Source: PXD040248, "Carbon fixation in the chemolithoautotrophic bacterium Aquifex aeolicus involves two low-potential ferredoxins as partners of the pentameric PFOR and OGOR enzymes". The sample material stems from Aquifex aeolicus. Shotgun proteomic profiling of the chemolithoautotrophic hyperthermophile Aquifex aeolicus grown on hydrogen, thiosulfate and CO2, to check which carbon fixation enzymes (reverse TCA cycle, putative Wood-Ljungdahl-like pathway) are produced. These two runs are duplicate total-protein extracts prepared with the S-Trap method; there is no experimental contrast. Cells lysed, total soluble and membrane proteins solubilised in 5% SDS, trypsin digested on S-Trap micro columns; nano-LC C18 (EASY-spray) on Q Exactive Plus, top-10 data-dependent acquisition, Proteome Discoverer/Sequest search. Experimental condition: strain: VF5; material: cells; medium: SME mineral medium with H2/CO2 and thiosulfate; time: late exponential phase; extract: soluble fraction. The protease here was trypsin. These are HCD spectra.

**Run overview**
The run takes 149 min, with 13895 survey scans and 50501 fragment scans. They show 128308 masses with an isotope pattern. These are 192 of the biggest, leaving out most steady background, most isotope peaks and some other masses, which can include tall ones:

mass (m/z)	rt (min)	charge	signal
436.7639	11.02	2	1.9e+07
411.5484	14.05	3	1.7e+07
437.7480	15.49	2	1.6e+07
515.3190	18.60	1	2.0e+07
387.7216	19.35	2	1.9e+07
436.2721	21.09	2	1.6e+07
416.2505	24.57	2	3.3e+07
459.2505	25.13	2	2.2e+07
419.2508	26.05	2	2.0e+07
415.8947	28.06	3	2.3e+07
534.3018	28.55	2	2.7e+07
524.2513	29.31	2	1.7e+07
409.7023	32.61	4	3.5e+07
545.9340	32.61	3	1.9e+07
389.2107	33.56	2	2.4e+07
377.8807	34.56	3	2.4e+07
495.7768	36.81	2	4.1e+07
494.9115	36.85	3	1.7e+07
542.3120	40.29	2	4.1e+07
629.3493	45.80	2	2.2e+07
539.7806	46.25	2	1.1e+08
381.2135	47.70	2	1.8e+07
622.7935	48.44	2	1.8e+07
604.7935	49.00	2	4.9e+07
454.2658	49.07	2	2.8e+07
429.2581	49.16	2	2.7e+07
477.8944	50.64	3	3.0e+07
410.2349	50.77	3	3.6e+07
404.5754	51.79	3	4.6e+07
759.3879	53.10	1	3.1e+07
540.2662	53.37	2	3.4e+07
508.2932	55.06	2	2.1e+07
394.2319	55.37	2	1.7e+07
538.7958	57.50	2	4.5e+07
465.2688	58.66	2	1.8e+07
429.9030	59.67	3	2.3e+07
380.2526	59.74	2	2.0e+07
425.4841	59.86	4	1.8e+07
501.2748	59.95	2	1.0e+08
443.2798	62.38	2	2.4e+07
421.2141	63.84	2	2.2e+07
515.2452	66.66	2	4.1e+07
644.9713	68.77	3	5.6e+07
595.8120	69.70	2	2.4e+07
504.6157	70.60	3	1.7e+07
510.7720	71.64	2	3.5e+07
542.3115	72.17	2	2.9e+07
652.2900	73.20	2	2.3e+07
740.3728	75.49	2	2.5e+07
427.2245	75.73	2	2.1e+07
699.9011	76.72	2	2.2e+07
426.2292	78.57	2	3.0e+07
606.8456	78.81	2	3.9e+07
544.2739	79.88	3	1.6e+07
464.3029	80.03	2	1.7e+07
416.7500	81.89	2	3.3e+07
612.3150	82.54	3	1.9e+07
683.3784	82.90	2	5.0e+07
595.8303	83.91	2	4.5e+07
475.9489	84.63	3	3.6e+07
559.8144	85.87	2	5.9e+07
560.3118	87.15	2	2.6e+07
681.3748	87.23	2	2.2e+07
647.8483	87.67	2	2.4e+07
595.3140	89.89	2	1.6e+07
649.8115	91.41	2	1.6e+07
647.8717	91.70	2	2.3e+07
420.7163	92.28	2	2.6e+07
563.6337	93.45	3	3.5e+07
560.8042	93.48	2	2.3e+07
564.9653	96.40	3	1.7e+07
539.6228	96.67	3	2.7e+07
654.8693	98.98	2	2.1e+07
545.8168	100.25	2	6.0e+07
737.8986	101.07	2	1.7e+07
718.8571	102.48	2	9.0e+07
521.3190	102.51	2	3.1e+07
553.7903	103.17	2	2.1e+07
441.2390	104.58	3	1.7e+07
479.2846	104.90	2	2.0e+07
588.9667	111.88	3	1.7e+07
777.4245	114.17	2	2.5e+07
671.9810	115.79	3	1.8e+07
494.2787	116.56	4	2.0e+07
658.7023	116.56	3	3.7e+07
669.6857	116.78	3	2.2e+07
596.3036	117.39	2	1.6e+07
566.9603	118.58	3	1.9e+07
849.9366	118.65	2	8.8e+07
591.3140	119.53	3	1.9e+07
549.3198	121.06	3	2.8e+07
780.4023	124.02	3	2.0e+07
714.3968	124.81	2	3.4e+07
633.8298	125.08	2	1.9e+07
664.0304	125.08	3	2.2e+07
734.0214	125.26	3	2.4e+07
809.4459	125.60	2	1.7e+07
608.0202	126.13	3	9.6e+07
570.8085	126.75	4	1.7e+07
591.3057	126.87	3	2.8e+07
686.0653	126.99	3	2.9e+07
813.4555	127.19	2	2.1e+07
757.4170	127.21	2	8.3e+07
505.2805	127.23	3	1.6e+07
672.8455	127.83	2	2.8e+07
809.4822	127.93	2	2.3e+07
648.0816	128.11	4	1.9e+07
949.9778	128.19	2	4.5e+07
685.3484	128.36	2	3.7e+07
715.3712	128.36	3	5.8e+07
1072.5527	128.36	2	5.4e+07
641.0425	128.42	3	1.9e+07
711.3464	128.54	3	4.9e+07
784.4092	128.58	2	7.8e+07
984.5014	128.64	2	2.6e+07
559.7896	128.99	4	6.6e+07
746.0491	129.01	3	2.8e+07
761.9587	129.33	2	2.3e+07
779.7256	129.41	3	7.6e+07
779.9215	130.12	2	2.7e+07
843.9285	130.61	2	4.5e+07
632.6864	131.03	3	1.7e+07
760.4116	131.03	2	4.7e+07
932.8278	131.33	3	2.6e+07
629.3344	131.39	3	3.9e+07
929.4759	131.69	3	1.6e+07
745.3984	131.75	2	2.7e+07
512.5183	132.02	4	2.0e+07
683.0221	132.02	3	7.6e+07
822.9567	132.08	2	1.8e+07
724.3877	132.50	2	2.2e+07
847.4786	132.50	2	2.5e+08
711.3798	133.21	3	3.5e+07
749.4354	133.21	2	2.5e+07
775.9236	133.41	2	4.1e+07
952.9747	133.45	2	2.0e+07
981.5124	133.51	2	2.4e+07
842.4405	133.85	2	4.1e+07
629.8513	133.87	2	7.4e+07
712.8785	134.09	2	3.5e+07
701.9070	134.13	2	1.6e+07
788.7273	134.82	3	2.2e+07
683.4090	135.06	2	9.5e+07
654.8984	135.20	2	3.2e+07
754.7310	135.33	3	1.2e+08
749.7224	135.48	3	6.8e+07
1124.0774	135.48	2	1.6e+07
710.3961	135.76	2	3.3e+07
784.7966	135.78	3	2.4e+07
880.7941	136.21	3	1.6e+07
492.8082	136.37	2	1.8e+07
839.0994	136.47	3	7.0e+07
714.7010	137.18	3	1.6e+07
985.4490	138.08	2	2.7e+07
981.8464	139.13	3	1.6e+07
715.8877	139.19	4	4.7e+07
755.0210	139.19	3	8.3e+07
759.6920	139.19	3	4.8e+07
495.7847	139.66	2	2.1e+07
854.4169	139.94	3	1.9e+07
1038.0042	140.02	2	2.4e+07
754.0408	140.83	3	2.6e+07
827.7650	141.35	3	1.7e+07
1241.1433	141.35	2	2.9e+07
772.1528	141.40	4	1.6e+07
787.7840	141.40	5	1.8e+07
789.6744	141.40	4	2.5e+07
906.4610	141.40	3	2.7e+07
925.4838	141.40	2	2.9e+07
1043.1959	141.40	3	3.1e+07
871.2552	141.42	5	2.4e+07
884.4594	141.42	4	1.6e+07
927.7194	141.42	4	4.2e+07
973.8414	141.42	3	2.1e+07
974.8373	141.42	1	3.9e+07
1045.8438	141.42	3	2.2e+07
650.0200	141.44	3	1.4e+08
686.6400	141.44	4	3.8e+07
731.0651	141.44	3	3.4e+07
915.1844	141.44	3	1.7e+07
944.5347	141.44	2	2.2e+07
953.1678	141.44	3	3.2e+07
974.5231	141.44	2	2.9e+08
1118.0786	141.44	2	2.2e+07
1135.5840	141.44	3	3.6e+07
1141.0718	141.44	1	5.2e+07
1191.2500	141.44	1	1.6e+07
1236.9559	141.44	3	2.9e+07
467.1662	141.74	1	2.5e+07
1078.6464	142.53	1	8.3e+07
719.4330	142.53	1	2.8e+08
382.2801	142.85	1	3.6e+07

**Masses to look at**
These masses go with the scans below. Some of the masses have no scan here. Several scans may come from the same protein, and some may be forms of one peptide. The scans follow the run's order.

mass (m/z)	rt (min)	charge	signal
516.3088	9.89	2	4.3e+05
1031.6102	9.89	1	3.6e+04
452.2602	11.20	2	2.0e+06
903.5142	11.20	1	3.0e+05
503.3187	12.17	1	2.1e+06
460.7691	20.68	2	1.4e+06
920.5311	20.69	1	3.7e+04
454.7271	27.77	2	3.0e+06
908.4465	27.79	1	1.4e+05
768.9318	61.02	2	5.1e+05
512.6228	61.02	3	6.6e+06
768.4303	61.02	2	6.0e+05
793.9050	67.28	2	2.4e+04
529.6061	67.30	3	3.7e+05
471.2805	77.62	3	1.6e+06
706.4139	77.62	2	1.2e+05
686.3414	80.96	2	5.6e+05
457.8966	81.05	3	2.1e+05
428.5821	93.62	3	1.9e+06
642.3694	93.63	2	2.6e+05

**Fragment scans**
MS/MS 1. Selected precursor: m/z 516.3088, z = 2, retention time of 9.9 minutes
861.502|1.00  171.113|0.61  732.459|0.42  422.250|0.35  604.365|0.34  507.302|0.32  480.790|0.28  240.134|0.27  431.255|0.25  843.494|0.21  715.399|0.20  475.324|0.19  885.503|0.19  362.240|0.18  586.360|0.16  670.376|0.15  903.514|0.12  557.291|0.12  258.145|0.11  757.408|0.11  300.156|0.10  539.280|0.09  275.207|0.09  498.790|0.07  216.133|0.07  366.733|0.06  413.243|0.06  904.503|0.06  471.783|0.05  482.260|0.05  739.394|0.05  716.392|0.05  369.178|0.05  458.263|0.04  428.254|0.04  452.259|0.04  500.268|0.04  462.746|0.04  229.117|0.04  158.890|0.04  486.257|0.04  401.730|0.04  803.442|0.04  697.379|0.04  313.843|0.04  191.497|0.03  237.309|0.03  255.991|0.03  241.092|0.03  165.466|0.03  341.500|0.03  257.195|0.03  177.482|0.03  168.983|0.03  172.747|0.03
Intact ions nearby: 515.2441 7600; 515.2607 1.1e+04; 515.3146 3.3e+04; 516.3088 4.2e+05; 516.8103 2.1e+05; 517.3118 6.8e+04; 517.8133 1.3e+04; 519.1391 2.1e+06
Assigned peaks:
275.207 → y2 +KK
362.240 → y3 +S
475.324 → y4 +L
604.365 → y5 +E
732.459 → y6 +K
366.733 → y6^2+
861.502 → y7 +E
431.255 → y7^2+
480.790 → y8^2+ +V
171.113 → b2 +AV
300.156 → b3 +E
428.254 → b4 +K
557.291 → b5 +E
670.376 → b6 +L
757.408 → b7 +S
885.503 → b8 +K
257.195 → y2-H2O
586.360 → y5-H2O
843.494 → y7-H2O
422.250 → y7-H2O^2+
471.783 → y8-H2O^2+
539.280 → b5-H2O
739.394 → b7-H2O
507.302 → prec-H2O^2+
216.133 → int(SK)
229.117 → int(VE)
240.134 → int(EK-H2O)
258.145 → int(EK)
458.263 → int(KELS)
486.257 → int(VEKE)
500.268 → int(EKEL)
First choice: AVEKELSKK [0.99]

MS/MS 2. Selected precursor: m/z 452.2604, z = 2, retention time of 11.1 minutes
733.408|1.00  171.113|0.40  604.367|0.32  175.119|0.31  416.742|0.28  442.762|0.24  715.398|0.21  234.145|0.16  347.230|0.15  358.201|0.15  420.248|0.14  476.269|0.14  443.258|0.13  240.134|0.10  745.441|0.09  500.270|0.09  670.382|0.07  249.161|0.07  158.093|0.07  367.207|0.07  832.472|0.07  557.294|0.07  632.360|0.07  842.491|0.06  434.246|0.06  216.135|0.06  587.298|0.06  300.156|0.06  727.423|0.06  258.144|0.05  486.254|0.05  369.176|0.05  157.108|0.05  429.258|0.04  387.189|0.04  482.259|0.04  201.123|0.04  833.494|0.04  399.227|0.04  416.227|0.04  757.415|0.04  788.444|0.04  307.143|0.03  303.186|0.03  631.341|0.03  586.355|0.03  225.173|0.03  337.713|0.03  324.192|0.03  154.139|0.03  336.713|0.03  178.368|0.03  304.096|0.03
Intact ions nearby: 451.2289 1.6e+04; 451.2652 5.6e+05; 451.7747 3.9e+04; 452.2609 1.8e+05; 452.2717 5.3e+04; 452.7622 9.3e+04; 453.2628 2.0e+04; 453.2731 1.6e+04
Compared with scan 1, this peptide measures about 128.10 Da lighter. Shared peaks include that scan's b2, b3, b5, b6 and b7. Moved by the same mass: scan 1's y3 to 234.145 (y2 here), y4 to 347.230 (y3 here), y5 to 476.269 (y4 here), y6 to 604.367 (y5 here), y7 to 733.408 (y6 here).
Assigned peaks:
234.145 → y2 +SK
347.230 → y3 +L
476.269 → y4 +E
604.367 → y5 +K
733.408 → y6 +E
367.207 → y6^2+
832.472 → y7 +V
416.742 → y7^2+
171.113 → b2 +AV
300.156 → b3 +E
557.294 → b5 +KE
670.382 → b6 +L
757.415 → b7 +S
216.135 → y2-H2O
586.355 → y5-H2O
715.398 → y6-H2O
358.201 → y6-H2O^2+
443.258 → prec-H2O^2+
201.123 → int(LS)
240.134 → int(EK-H2O)
258.144 → int(EK)
369.176 → int(EKE-H2O)
387.189 → int(EKE)
486.254 → int(VEKE)
500.270 → int(EKEL)
First choice: AVEKELSK [0.99]

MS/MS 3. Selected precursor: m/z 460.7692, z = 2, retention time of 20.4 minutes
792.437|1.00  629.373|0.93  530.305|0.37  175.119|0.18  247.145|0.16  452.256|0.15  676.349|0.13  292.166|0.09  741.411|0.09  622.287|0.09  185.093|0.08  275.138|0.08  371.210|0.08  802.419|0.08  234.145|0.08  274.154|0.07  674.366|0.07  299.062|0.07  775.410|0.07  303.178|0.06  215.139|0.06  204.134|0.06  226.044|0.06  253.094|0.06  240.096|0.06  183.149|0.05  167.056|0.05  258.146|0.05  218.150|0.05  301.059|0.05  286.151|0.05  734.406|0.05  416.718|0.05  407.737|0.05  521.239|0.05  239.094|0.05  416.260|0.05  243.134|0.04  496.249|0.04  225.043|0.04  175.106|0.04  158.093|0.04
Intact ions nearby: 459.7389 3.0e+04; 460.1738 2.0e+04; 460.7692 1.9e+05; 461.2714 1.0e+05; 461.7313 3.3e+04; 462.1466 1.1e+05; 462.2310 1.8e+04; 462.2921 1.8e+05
Assigned peaks:
175.119 → y1 +R
303.178 → y2 +Q
416.260 → y3 +I
530.305 → y4 +N
629.373 → y5 +V
792.437 → y6 +Y
292.166 → b2 +KY
158.093 → y1-NH3
286.151 → y2-NH3
775.410 → y6-NH3
274.154 → b2-H2O
275.138 → b2-NH3
452.256 → prec-NH3^2+
First choice: KYVNIQR [0.99]

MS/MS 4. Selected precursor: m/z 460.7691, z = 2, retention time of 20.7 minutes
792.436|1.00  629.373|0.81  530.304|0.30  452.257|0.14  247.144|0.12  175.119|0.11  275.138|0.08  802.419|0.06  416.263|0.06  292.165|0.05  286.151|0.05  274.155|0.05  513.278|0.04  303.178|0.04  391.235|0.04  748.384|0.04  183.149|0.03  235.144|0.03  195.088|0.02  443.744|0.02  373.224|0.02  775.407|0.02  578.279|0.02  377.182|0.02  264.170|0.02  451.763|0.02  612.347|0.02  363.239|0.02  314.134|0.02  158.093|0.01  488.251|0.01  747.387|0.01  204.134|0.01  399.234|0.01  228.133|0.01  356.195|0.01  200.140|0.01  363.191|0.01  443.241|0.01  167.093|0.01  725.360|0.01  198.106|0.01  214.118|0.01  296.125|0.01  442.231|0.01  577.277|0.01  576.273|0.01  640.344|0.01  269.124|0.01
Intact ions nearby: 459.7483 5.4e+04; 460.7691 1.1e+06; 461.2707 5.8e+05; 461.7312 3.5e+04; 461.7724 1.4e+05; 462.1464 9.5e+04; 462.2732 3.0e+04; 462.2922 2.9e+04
The same precursor as scan 3 and at about the same time. Shared peaks include that scan's b2, y1, y2, y3, y4, y5 and y6.
Assigned peaks:
175.119 → y1 +R
303.178 → y2 +Q
416.263 → y3 +I
530.304 → y4 +N
629.373 → y5 +V
792.436 → y6 +Y
292.165 → b2 +KY
391.235 → b3 +V
158.093 → y1-NH3
286.151 → y2-NH3
399.234 → y3-NH3
513.278 → y4-NH3
612.347 → y5-NH3
775.407 → y6-NH3
274.155 → b2-H2O
275.138 → b2-NH3
373.224 → b3-H2O
488.251 → b4-NH3
264.170 → a2
363.239 → a3
451.763 → prec-H2O^2+
452.257 → prec-NH3^2+
200.140 → int(NI-CO)
214.118 → int(VN)
228.133 → int(NI)
356.195 → int(NIQ)
377.182 → int(YVN)
First choice: KYVNIQR [0.99]

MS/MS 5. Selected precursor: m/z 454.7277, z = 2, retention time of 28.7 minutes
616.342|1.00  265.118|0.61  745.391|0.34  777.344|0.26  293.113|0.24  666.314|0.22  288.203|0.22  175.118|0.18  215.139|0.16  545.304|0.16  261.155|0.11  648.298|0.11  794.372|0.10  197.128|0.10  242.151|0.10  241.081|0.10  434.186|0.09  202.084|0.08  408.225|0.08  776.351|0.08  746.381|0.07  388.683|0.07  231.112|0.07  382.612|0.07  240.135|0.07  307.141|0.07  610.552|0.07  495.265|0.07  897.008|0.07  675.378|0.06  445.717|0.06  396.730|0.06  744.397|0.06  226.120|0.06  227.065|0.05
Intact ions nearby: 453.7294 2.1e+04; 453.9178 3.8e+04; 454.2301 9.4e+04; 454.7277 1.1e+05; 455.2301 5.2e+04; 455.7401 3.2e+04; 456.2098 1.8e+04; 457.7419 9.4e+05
Assigned peaks:
175.118 → y1 +R
288.203 → y2 +I
545.304 → y4 +QE
616.342 → y5 +A
745.391 → y6 +E
293.113 → b2 +YE
265.118 → a2
First choice: YEAQEIR [0.99]

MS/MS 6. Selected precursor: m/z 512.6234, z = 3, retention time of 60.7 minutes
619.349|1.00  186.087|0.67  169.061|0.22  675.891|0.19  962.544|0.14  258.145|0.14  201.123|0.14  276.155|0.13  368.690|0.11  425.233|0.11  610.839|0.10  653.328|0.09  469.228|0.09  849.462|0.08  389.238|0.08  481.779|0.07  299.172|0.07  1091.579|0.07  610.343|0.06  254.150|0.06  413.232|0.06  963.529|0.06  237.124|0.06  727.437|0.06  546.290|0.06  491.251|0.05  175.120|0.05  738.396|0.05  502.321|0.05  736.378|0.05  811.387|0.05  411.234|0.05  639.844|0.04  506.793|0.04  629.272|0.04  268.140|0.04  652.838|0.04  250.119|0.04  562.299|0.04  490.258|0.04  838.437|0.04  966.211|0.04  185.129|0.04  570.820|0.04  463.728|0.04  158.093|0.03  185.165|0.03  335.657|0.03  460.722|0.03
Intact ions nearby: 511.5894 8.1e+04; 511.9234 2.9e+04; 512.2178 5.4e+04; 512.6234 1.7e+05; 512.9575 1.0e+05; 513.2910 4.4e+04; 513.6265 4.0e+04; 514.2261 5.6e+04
Assigned peaks:
276.155 → y2 +EK
389.238 → y3 +L
502.321 → y4 +I
727.437 → y6 +PQ
506.793 → y8^2+ +RE
570.820 → y9^2+ +Q
619.349 → y10^2+ +P
413.232 → y10^3+
675.891 → y11^2+ +L
186.087 → b2 +AN
299.172 → b3 +L
258.145 → y2-H2O
610.343 → y10-H2O^2+
610.839 → y10-NH3^2+
169.061 → b2-NH3
158.093 → a2
736.378 → int(PQREPQ)
First choice: ANLPQREPQILEK [0.99]

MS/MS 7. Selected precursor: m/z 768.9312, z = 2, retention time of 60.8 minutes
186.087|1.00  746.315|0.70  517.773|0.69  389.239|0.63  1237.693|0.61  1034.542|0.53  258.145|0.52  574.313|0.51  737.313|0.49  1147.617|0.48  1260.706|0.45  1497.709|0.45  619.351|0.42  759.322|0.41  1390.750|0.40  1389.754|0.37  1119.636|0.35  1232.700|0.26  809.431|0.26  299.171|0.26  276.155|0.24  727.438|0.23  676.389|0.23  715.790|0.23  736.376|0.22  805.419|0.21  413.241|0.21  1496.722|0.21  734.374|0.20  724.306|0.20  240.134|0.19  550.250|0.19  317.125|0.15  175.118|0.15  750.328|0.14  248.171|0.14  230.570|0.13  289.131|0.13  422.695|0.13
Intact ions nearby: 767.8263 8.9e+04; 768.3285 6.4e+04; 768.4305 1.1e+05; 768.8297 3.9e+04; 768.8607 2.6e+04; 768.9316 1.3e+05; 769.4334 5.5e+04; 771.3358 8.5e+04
Assigned peaks:
276.155 → y2 +EK
389.239 → y3 +L
727.438 → y6 +PQI
1237.693 → y10
619.351 → y10^2+
186.087 → b2 +AN
299.171 → b3 +L
809.431 → b7
1034.542 → b9 +PQ
517.773 → b9^2+
1147.617 → b10 +I
574.313 → b10^2+
1260.706 → b11 +L
1389.754 → b12 +E
258.145 → y2-H2O
736.376 → int(PQREPQ)
1390.750 → b12 M+1
First choice: ANLPQREPQILEK isolated at M+1 [0.99]

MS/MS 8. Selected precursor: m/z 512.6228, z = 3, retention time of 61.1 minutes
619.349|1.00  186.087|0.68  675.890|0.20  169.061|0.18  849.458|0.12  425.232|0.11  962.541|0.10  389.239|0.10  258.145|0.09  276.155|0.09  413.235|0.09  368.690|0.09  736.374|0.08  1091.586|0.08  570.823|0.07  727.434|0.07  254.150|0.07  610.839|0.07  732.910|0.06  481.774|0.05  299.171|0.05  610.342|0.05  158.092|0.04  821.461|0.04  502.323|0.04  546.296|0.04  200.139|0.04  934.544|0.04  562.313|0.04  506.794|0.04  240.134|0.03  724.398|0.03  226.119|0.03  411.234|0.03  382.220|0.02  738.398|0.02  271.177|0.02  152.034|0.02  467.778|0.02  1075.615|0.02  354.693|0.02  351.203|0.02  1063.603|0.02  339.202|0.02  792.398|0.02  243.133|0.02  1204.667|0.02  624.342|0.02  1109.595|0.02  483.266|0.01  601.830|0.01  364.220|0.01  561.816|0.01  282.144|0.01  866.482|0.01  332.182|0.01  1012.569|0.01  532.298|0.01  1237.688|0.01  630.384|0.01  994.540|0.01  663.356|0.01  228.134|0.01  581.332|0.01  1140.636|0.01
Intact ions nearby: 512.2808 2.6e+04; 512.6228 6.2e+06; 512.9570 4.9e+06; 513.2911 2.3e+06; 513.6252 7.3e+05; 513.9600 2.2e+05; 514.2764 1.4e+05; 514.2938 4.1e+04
Same precursor as scan 6 and at about the same time. The peaks in common include that scan's y3, y4, y6, y8^2+, y9^2+, y10^2+, y10^3+ and y11^2+.
Assigned peaks:
276.155 → y2 +EK
389.239 → y3 +L
502.323 → y4 +I
630.384 → y5 +Q
727.434 → y6 +P
364.220 → y6^2+
1012.569 → y8 +RE
506.794 → y8^2+
1140.636 → y9 +Q
570.823 → y9^2+
1237.688 → y10 +P
619.349 → y10^2+
413.235 → y10^3+
675.890 → y11^2+ +L
732.910 → y12^2+ +N
186.087 → b2 +AN
299.171 → b3 +L
258.145 → y2-H2O
561.816 → y9-H2O^2+
562.313 → y9-NH3^2+
610.342 → y10-H2O^2+
610.839 → y10-NH3^2+
724.398 → y12-NH3^2+
169.061 → b2-NH3
282.144 → b3-NH3
663.356 → b6-NH3
332.182 → b6-NH3^2+
792.398 → b7-NH3
158.092 → a2
271.177 → a3
200.139 → int(NL-CO)
226.119 → int(PQ)
228.134 → int(NL)
243.133 → int(LE)
339.202 → int(LPQ)
382.220 → int(PQR)
581.332 → int(PQILE)
736.374 → int(PQREPQ)
First choice: ANLPQREPQILEK [0.99]

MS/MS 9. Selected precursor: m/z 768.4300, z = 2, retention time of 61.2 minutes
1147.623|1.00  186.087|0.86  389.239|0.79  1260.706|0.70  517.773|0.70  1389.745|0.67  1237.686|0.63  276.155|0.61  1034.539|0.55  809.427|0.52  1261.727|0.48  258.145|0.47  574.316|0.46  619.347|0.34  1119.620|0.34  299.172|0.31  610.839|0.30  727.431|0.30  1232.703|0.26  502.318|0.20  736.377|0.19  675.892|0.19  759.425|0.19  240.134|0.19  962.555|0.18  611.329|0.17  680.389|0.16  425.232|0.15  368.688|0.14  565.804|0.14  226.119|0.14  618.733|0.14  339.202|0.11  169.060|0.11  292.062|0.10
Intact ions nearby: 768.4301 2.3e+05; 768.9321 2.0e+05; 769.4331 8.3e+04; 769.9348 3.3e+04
Same neutral mass as scan 8, at another charge and at about the same time. Shared peaks include that scan's b3, y2, y3, y4, y6, y10, y10^2+ and y11^2+.
Assigned peaks:
276.155 → y2 +EK
389.239 → y3 +L
502.318 → y4 +I
727.431 → y6 +PQ
1237.686 → y10
619.347 → y10^2+
675.892 → y11^2+ +L
186.087 → b2 +AN
299.172 → b3 +L
680.389 → b6 +PQR
809.427 → b7 +E
1034.539 → b9 +PQ
517.773 → b9^2+
1147.623 → b10 +I
574.316 → b10^2+
1260.706 → b11 +L
1389.745 → b12 +E
258.145 → y2-H2O
610.839 → y10-NH3^2+
169.060 → b2-NH3
565.804 → b10-NH3^2+
1119.620 → a10
1232.703 → a11
759.425 → prec-H2O^2+
226.119 → int(PQ)
339.202 → int(LPQ)
736.377 → int(PQREPQ)
First choice: ANLPQREPQILEK [0.99]

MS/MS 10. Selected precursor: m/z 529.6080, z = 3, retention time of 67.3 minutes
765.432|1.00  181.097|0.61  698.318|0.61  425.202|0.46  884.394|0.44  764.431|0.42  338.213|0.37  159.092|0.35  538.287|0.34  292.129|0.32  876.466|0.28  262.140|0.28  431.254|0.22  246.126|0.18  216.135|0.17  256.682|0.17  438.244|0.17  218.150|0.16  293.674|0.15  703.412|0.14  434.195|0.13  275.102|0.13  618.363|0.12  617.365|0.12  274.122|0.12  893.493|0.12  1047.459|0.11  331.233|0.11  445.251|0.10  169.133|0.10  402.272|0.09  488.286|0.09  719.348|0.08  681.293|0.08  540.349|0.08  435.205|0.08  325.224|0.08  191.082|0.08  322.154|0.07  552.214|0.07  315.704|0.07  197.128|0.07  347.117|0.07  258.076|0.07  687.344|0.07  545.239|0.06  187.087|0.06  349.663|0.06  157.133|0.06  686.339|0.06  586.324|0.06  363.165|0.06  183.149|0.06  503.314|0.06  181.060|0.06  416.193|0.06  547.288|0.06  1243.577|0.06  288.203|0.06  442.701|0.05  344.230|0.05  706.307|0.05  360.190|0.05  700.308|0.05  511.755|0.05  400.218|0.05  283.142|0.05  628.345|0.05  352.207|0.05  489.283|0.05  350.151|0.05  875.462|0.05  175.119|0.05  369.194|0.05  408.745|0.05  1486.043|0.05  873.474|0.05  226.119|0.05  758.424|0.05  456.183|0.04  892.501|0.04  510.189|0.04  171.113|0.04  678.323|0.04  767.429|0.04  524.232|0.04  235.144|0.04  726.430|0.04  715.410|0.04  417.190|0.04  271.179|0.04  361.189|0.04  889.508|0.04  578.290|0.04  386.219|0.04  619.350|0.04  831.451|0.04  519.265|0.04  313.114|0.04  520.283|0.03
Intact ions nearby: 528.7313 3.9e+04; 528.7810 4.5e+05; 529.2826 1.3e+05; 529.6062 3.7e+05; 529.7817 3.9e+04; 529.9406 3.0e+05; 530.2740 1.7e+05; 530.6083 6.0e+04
Assigned peaks:
262.140 → y2 +DK
425.202 → y3 +Y
538.287 → y4 +I
698.318 → y5 +C[+57.0215]
349.663 → y5^2+
884.394 → y6 +W
442.701 → y6^2+
1047.459 → y7 +Y
524.232 → y7^2+
1243.577 → y9 +PV
686.339 → y10^2+ +K
216.135 → b2 +SK
344.230 → b3 +K
540.349 → b5 +PV
703.412 → b6 +Y
352.207 → b6^2+
445.251 → b7^2+ +W
520.283 → y4-H2O
681.293 → y5-NH3
434.195 → y6-NH3^2+
325.224 → int(KPV)
360.190 → int(PVY)
488.286 → int(KPVY)
552.214 → int(C[+57.0215]IYD)
159.092 → imm(W)
First choice: SKKPVYWC[+57.0215]IYDK [0.99]
Another precursor seems to contribute: YQFNTAIAK [z=2] - y2 218.150, b2 292.129, y3 331.233, y4 402.272, y5 503.314, y6 617.365, y7 764.431

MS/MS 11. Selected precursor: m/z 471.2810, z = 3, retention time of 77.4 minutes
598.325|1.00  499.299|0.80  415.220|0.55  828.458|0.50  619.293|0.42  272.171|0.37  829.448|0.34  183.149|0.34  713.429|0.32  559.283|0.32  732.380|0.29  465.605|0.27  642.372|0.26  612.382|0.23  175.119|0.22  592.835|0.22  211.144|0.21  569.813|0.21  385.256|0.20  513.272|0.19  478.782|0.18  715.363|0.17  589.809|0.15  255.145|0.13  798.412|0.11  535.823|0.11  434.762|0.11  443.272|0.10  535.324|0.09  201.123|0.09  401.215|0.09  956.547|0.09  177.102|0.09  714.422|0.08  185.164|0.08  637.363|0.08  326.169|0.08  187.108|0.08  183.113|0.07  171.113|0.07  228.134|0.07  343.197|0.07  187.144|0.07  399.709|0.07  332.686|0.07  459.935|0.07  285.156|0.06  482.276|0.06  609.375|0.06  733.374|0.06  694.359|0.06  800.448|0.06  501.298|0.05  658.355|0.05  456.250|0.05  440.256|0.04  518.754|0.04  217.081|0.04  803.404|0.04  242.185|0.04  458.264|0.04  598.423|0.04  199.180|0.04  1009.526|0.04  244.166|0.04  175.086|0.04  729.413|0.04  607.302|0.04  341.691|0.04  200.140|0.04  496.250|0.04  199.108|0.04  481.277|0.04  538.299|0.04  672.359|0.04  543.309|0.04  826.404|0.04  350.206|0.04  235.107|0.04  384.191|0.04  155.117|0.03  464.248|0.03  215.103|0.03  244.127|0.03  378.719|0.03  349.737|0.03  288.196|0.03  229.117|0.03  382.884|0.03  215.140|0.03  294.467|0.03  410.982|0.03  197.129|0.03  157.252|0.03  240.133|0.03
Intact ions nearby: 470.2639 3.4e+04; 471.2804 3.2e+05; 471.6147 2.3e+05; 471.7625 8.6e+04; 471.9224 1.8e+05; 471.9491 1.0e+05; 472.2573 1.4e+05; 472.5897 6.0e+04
Assigned peaks:
175.119 → y1 +R
272.171 → y2 +P
385.256 → y3 +L
499.299 → y4 +N
612.382 → y5 +L
713.429 → y6 +T
828.458 → y7 +D
956.547 → y8 +K
478.782 → y8^2+
535.324 → y9^2+ +L
592.835 → y10^2+ +D
642.372 → y11^2+ +V
343.197 → b3 +KVD
350.206 → b6^2+ +LKD
800.448 → b7 +T
255.145 → y2-NH3
482.276 → y4-NH3
211.144 → b2-NH3
326.169 → b3-NH3
341.691 → b6-NH3^2+
465.605 → prec-NH3^3+
458.264 → int(LKDT)
535.823 → y9^2+ M+1
First choice: KVDLKDTLNLPR [0.99]

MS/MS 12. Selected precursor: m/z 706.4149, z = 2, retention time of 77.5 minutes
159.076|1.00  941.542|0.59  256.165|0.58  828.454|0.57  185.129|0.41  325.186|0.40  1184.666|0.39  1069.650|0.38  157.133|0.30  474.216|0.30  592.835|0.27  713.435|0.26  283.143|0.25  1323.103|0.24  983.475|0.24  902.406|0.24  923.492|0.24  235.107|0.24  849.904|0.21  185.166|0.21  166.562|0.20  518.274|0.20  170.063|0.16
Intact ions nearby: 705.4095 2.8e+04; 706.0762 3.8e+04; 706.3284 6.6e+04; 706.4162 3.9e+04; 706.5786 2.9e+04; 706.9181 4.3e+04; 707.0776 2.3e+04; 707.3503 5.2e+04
Same neutral mass as scan 11, at another charge and at about the same time. Shared peaks include scan 11's y6, y7 and y10^2+.
Assigned peaks:
713.435 → y6
828.454 → y7 +D
1069.650 → y9 +LK
1184.666 → y10 +D
592.835 → y10^2+
325.186 → b3-H2O
First choice: KVDLKDTLNLPR [0.90]

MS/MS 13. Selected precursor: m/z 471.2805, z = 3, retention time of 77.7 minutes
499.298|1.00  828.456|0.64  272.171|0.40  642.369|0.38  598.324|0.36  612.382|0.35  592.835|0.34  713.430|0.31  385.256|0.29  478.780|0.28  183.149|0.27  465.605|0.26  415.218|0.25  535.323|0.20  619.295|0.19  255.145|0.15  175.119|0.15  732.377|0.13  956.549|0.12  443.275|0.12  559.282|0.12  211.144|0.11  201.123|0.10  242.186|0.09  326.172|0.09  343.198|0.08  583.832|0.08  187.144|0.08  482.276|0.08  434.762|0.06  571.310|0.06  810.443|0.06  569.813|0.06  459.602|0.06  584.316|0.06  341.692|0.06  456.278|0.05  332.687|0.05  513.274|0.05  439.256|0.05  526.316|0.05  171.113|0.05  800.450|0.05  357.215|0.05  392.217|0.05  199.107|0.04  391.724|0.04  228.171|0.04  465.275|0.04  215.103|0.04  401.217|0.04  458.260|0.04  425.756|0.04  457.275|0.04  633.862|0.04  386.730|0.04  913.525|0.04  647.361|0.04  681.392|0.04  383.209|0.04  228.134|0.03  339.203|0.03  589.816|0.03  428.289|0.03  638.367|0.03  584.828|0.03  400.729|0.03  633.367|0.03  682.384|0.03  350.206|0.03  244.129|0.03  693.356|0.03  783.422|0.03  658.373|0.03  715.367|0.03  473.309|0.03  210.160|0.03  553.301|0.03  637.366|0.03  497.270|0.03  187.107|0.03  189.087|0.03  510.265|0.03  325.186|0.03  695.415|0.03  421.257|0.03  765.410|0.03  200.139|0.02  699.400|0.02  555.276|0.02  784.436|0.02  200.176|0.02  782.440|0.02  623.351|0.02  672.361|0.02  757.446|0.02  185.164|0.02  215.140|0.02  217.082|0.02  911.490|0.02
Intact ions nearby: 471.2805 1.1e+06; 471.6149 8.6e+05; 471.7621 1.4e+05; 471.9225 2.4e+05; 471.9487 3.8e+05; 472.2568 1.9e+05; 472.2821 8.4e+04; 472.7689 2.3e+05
The same precursor as scan 11 and at about the same time. Recurring here: scan 11's y5, y6, y7, y8, y8^2+, y9^2+, y10^2+ and y11^2+.
Assigned peaks:
175.119 → y1 +R
272.171 → y2 +P
385.256 → y3 +L
499.298 → y4 +N
612.382 → y5 +L
713.430 → y6 +T
357.215 → y6^2+
828.456 → y7 +D
956.549 → y8 +K
478.780 → y8^2+
535.323 → y9^2+ +L
592.835 → y10^2+ +D
642.369 → y11^2+ +V
228.171 → b2 +KV
343.198 → b3 +D
456.278 → b4 +L
699.400 → b6 +KD
350.206 → b6^2+
800.450 → b7 +T
400.729 → b7^2+
457.275 → b8^2+ +L
255.145 → y2-NH3
482.276 → y4-NH3
695.415 → y6-H2O
810.443 → y7-H2O
526.316 → y9-H2O^2+
583.832 → y10-H2O^2+
584.316 → y10-NH3^2+
633.367 → y11-H2O^2+
633.862 → y11-NH3^2+
210.160 → b2-H2O
211.144 → b2-NH3
325.186 → b3-H2O
326.172 → b3-NH3
439.256 → b4-NH3
681.392 → b6-H2O
341.692 → b6-NH3^2+
782.440 → b7-H2O
783.422 → b7-NH3
391.724 → b7-H2O^2+
392.217 → b7-NH3^2+
200.176 → a2
428.289 → a4
465.275 → prec-H2O^3+
465.605 → prec-NH3^3+
187.107 → int(VD-CO)
187.144 → int(TL-CO)
189.087 → int(DT-CO)
200.139 → int(LN-CO)
215.103 → int(VD)
215.140 → int(TL)
217.082 → int(DT)
228.134 → int(LN)
242.186 → int(LK)
244.129 → int(KD)
458.260 → int(LKDT)
First choice: KVDLKDTLNLPR [0.99]

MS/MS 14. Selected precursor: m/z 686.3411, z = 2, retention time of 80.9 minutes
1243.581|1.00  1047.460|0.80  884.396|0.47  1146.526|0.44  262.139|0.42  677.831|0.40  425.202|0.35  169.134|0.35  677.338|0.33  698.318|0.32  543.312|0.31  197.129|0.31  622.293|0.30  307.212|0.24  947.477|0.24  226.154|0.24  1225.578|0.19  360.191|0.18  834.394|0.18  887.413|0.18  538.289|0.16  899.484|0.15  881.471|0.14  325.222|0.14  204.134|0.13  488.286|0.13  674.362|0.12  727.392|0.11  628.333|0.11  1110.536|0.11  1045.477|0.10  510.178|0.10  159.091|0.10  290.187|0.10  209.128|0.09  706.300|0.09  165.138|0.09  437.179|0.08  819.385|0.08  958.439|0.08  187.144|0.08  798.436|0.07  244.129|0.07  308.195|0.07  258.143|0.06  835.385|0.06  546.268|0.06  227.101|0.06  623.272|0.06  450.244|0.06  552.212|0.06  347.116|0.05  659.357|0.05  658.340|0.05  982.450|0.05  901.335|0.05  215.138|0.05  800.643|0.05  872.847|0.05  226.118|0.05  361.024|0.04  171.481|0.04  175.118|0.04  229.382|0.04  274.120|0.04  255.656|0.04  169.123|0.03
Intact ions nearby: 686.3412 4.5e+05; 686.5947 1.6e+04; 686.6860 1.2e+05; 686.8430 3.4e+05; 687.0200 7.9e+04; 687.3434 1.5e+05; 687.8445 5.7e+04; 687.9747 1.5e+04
Compared with scan 10, the neutral mass is about 215.13 Da lighter. The peaks in common include scan 10's y2, y3, y4, y5, y6, y7 and y9. Moved by the same mass: that scan's b5 to 325.222 (b3 here), b6 to 488.286 (b4 here).
Assigned peaks:
262.139 → y2 +DK
425.202 → y3 +Y
538.289 → y4 +I
698.318 → y5 +C[+57.0215]
884.396 → y6 +W
1047.460 → y7 +Y
1146.526 → y8 +V
1243.581 → y9 +P
622.293 → y9^2+
226.154 → b2 +KP
325.222 → b3 +V
488.286 → b4 +Y
674.362 → b5 +W
834.394 → b6 +C[+57.0215]
947.477 → b7 +I
1110.536 → b8 +Y
1225.578 → b9 +D
244.129 → y2-H2O
209.128 → b2-NH3
307.212 → b3-H2O
308.195 → b3-NH3
677.338 → prec-H2O^2+
677.831 → prec-NH3^2+
169.134 → int(PV-CO)
197.129 → int(PV)
274.120 → int(C[+57.0215]I)
347.116 → int(WC[+57.0215])
360.191 → int(PVY)
510.178 → int(YWC[+57.0215])
546.268 → int(PVYW)
552.212 → int(C[+57.0215]IYD)
706.300 → int(PVYWC[+57.0215])
819.385 → int(PVYWC[+57.0215]I)
159.091 → imm(W)
First choice: KPVYWC[+57.0215]IYDK [0.99]

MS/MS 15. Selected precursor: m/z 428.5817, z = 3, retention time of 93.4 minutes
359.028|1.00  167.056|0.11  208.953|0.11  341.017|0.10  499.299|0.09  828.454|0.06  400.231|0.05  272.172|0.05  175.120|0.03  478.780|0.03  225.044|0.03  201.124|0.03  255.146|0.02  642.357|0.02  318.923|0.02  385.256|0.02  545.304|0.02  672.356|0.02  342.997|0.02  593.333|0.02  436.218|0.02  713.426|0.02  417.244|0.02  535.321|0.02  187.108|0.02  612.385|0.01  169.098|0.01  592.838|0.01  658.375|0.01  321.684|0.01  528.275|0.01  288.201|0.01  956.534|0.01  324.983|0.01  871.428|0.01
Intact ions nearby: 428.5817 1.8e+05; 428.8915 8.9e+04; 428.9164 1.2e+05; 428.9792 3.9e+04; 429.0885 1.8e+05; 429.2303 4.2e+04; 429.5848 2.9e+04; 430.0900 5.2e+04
Compared with scan 12, the neutral mass is about 128.09 Da lighter. The peaks in common include scan 12's y6, y7 and y10^2+.
Assigned peaks:
175.120 → y1 +R
272.172 → y2 +P
385.256 → y3 +L
499.299 → y4 +N
612.385 → y5 +L
713.426 → y6 +T
828.454 → y7 +D
478.780 → y8^2+ +K
535.321 → y9^2+ +L
592.838 → y10^2+ +D
672.356 → b6
255.146 → y2-NH3
187.108 → a2
First choice: VDLKDTLNLPR [0.99]

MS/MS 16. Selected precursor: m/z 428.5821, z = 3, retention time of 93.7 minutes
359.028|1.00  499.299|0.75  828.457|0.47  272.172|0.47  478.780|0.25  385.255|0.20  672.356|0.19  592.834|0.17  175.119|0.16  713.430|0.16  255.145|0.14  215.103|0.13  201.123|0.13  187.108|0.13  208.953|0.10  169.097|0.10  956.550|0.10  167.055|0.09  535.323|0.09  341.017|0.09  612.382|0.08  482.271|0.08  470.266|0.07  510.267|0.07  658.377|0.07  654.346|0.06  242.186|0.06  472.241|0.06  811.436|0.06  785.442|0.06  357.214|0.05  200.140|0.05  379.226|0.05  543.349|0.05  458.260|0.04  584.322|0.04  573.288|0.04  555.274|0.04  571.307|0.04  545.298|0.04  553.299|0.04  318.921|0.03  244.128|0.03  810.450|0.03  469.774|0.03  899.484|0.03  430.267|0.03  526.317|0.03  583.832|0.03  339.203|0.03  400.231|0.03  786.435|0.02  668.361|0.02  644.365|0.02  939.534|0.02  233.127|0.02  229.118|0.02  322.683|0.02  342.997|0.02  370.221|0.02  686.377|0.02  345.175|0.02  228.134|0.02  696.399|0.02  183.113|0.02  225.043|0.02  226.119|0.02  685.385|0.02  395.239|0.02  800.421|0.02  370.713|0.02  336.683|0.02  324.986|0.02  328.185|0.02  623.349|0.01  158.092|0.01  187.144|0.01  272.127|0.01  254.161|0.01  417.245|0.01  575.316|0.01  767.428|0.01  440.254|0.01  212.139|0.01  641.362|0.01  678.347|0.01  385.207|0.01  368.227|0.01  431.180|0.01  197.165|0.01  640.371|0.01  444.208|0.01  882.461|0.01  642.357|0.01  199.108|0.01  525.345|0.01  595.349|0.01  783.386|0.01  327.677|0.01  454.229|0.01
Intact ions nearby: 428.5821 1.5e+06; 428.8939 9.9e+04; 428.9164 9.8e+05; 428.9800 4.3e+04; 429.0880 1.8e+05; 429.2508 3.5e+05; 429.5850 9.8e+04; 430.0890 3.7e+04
The same precursor as scan 15 and at about the same time. The peaks in common include scan 15's y3, y4, y5, y6, y7, y8^2+, y9^2+ and y10^2+.
Assigned peaks:
175.119 → y1 +R
272.172 → y2 +P
385.255 → y3 +L
499.299 → y4 +N
612.382 → y5 +L
713.430 → y6 +T
357.214 → y6^2+
828.457 → y7 +D
956.550 → y8 +K
478.780 → y8^2+
535.323 → y9^2+ +L
592.834 → y10^2+ +D
215.103 → b2 +VD
328.185 → b3 +L
571.307 → b5 +KD
672.356 → b6 +T
336.683 → b6^2+
785.442 → b7 +L
899.484 → b8 +N
158.092 → y1-NH3
254.161 → y2-H2O
255.145 → y2-NH3
368.227 → y3-NH3
482.271 → y4-NH3
696.399 → y6-NH3
810.450 → y7-H2O
811.436 → y7-NH3
939.534 → y8-NH3
469.774 → y8-H2O^2+
470.266 → y8-NH3^2+
526.317 → y9-H2O^2+
583.832 → y10-H2O^2+
584.322 → y10-NH3^2+
553.299 → b5-H2O
654.346 → b6-H2O
327.677 → b6-H2O^2+
767.428 → b7-H2O
882.461 → b8-NH3
187.108 → a2
644.365 → a6
200.140 → int(LN-CO)
201.123 → int(DL-CO)
228.134 → int(LN)
229.118 → int(DL)
242.186 → int(LK)
244.128 → int(KD)
345.175 → int(KDT)
444.208 → int(DTLN)
458.260 → int(LKDT)
472.241 → int(DLKD)
First choice: VDLKDTLNLPR [0.99]

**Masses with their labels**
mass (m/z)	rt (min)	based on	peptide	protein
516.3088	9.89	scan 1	AVEKELSKK	ileS
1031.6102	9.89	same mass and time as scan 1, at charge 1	AVEKELSKK	ileS
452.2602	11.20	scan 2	AVEKELSK	ileS
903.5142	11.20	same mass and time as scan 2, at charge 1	AVEKELSK	ileS
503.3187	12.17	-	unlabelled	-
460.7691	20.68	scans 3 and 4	KYVNIQR	ileS
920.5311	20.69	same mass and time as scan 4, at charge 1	KYVNIQR	ileS
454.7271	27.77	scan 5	YEAQEIR	ileS
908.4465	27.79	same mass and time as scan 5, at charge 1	YEAQEIR	ileS
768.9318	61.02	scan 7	ANLPQREPQILEK isolated at M+1	ileS
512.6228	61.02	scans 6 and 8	ANLPQREPQILEK	ileS
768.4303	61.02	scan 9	ANLPQREPQILEK	ileS
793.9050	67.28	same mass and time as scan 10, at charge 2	SKKPVYWC[+57.0215]IYDK	ileS
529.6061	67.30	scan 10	SKKPVYWC[+57.0215]IYDK	ileS
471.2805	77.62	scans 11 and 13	KVDLKDTLNLPR	ileS
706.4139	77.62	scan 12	KVDLKDTLNLPR	ileS
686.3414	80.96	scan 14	KPVYWC[+57.0215]IYDK	ileS
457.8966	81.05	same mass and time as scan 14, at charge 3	KPVYWC[+57.0215]IYDK	ileS
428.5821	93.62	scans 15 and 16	VDLKDTLNLPR	ileS
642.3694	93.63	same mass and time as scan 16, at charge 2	VDLKDTLNLPR	ileS

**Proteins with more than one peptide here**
- Scans 1, 2, 3, 4, 5, 6, 7, 8, 9, 10, 11, 12, 13, 14, 15 and 16: 9 peptides of Isoleucine--tRNA ligase (ileS, O66651). These scans cover residues 5-16, 23-35, 107-115, 137-143, 166-172 and 186-197 of its 956 residues.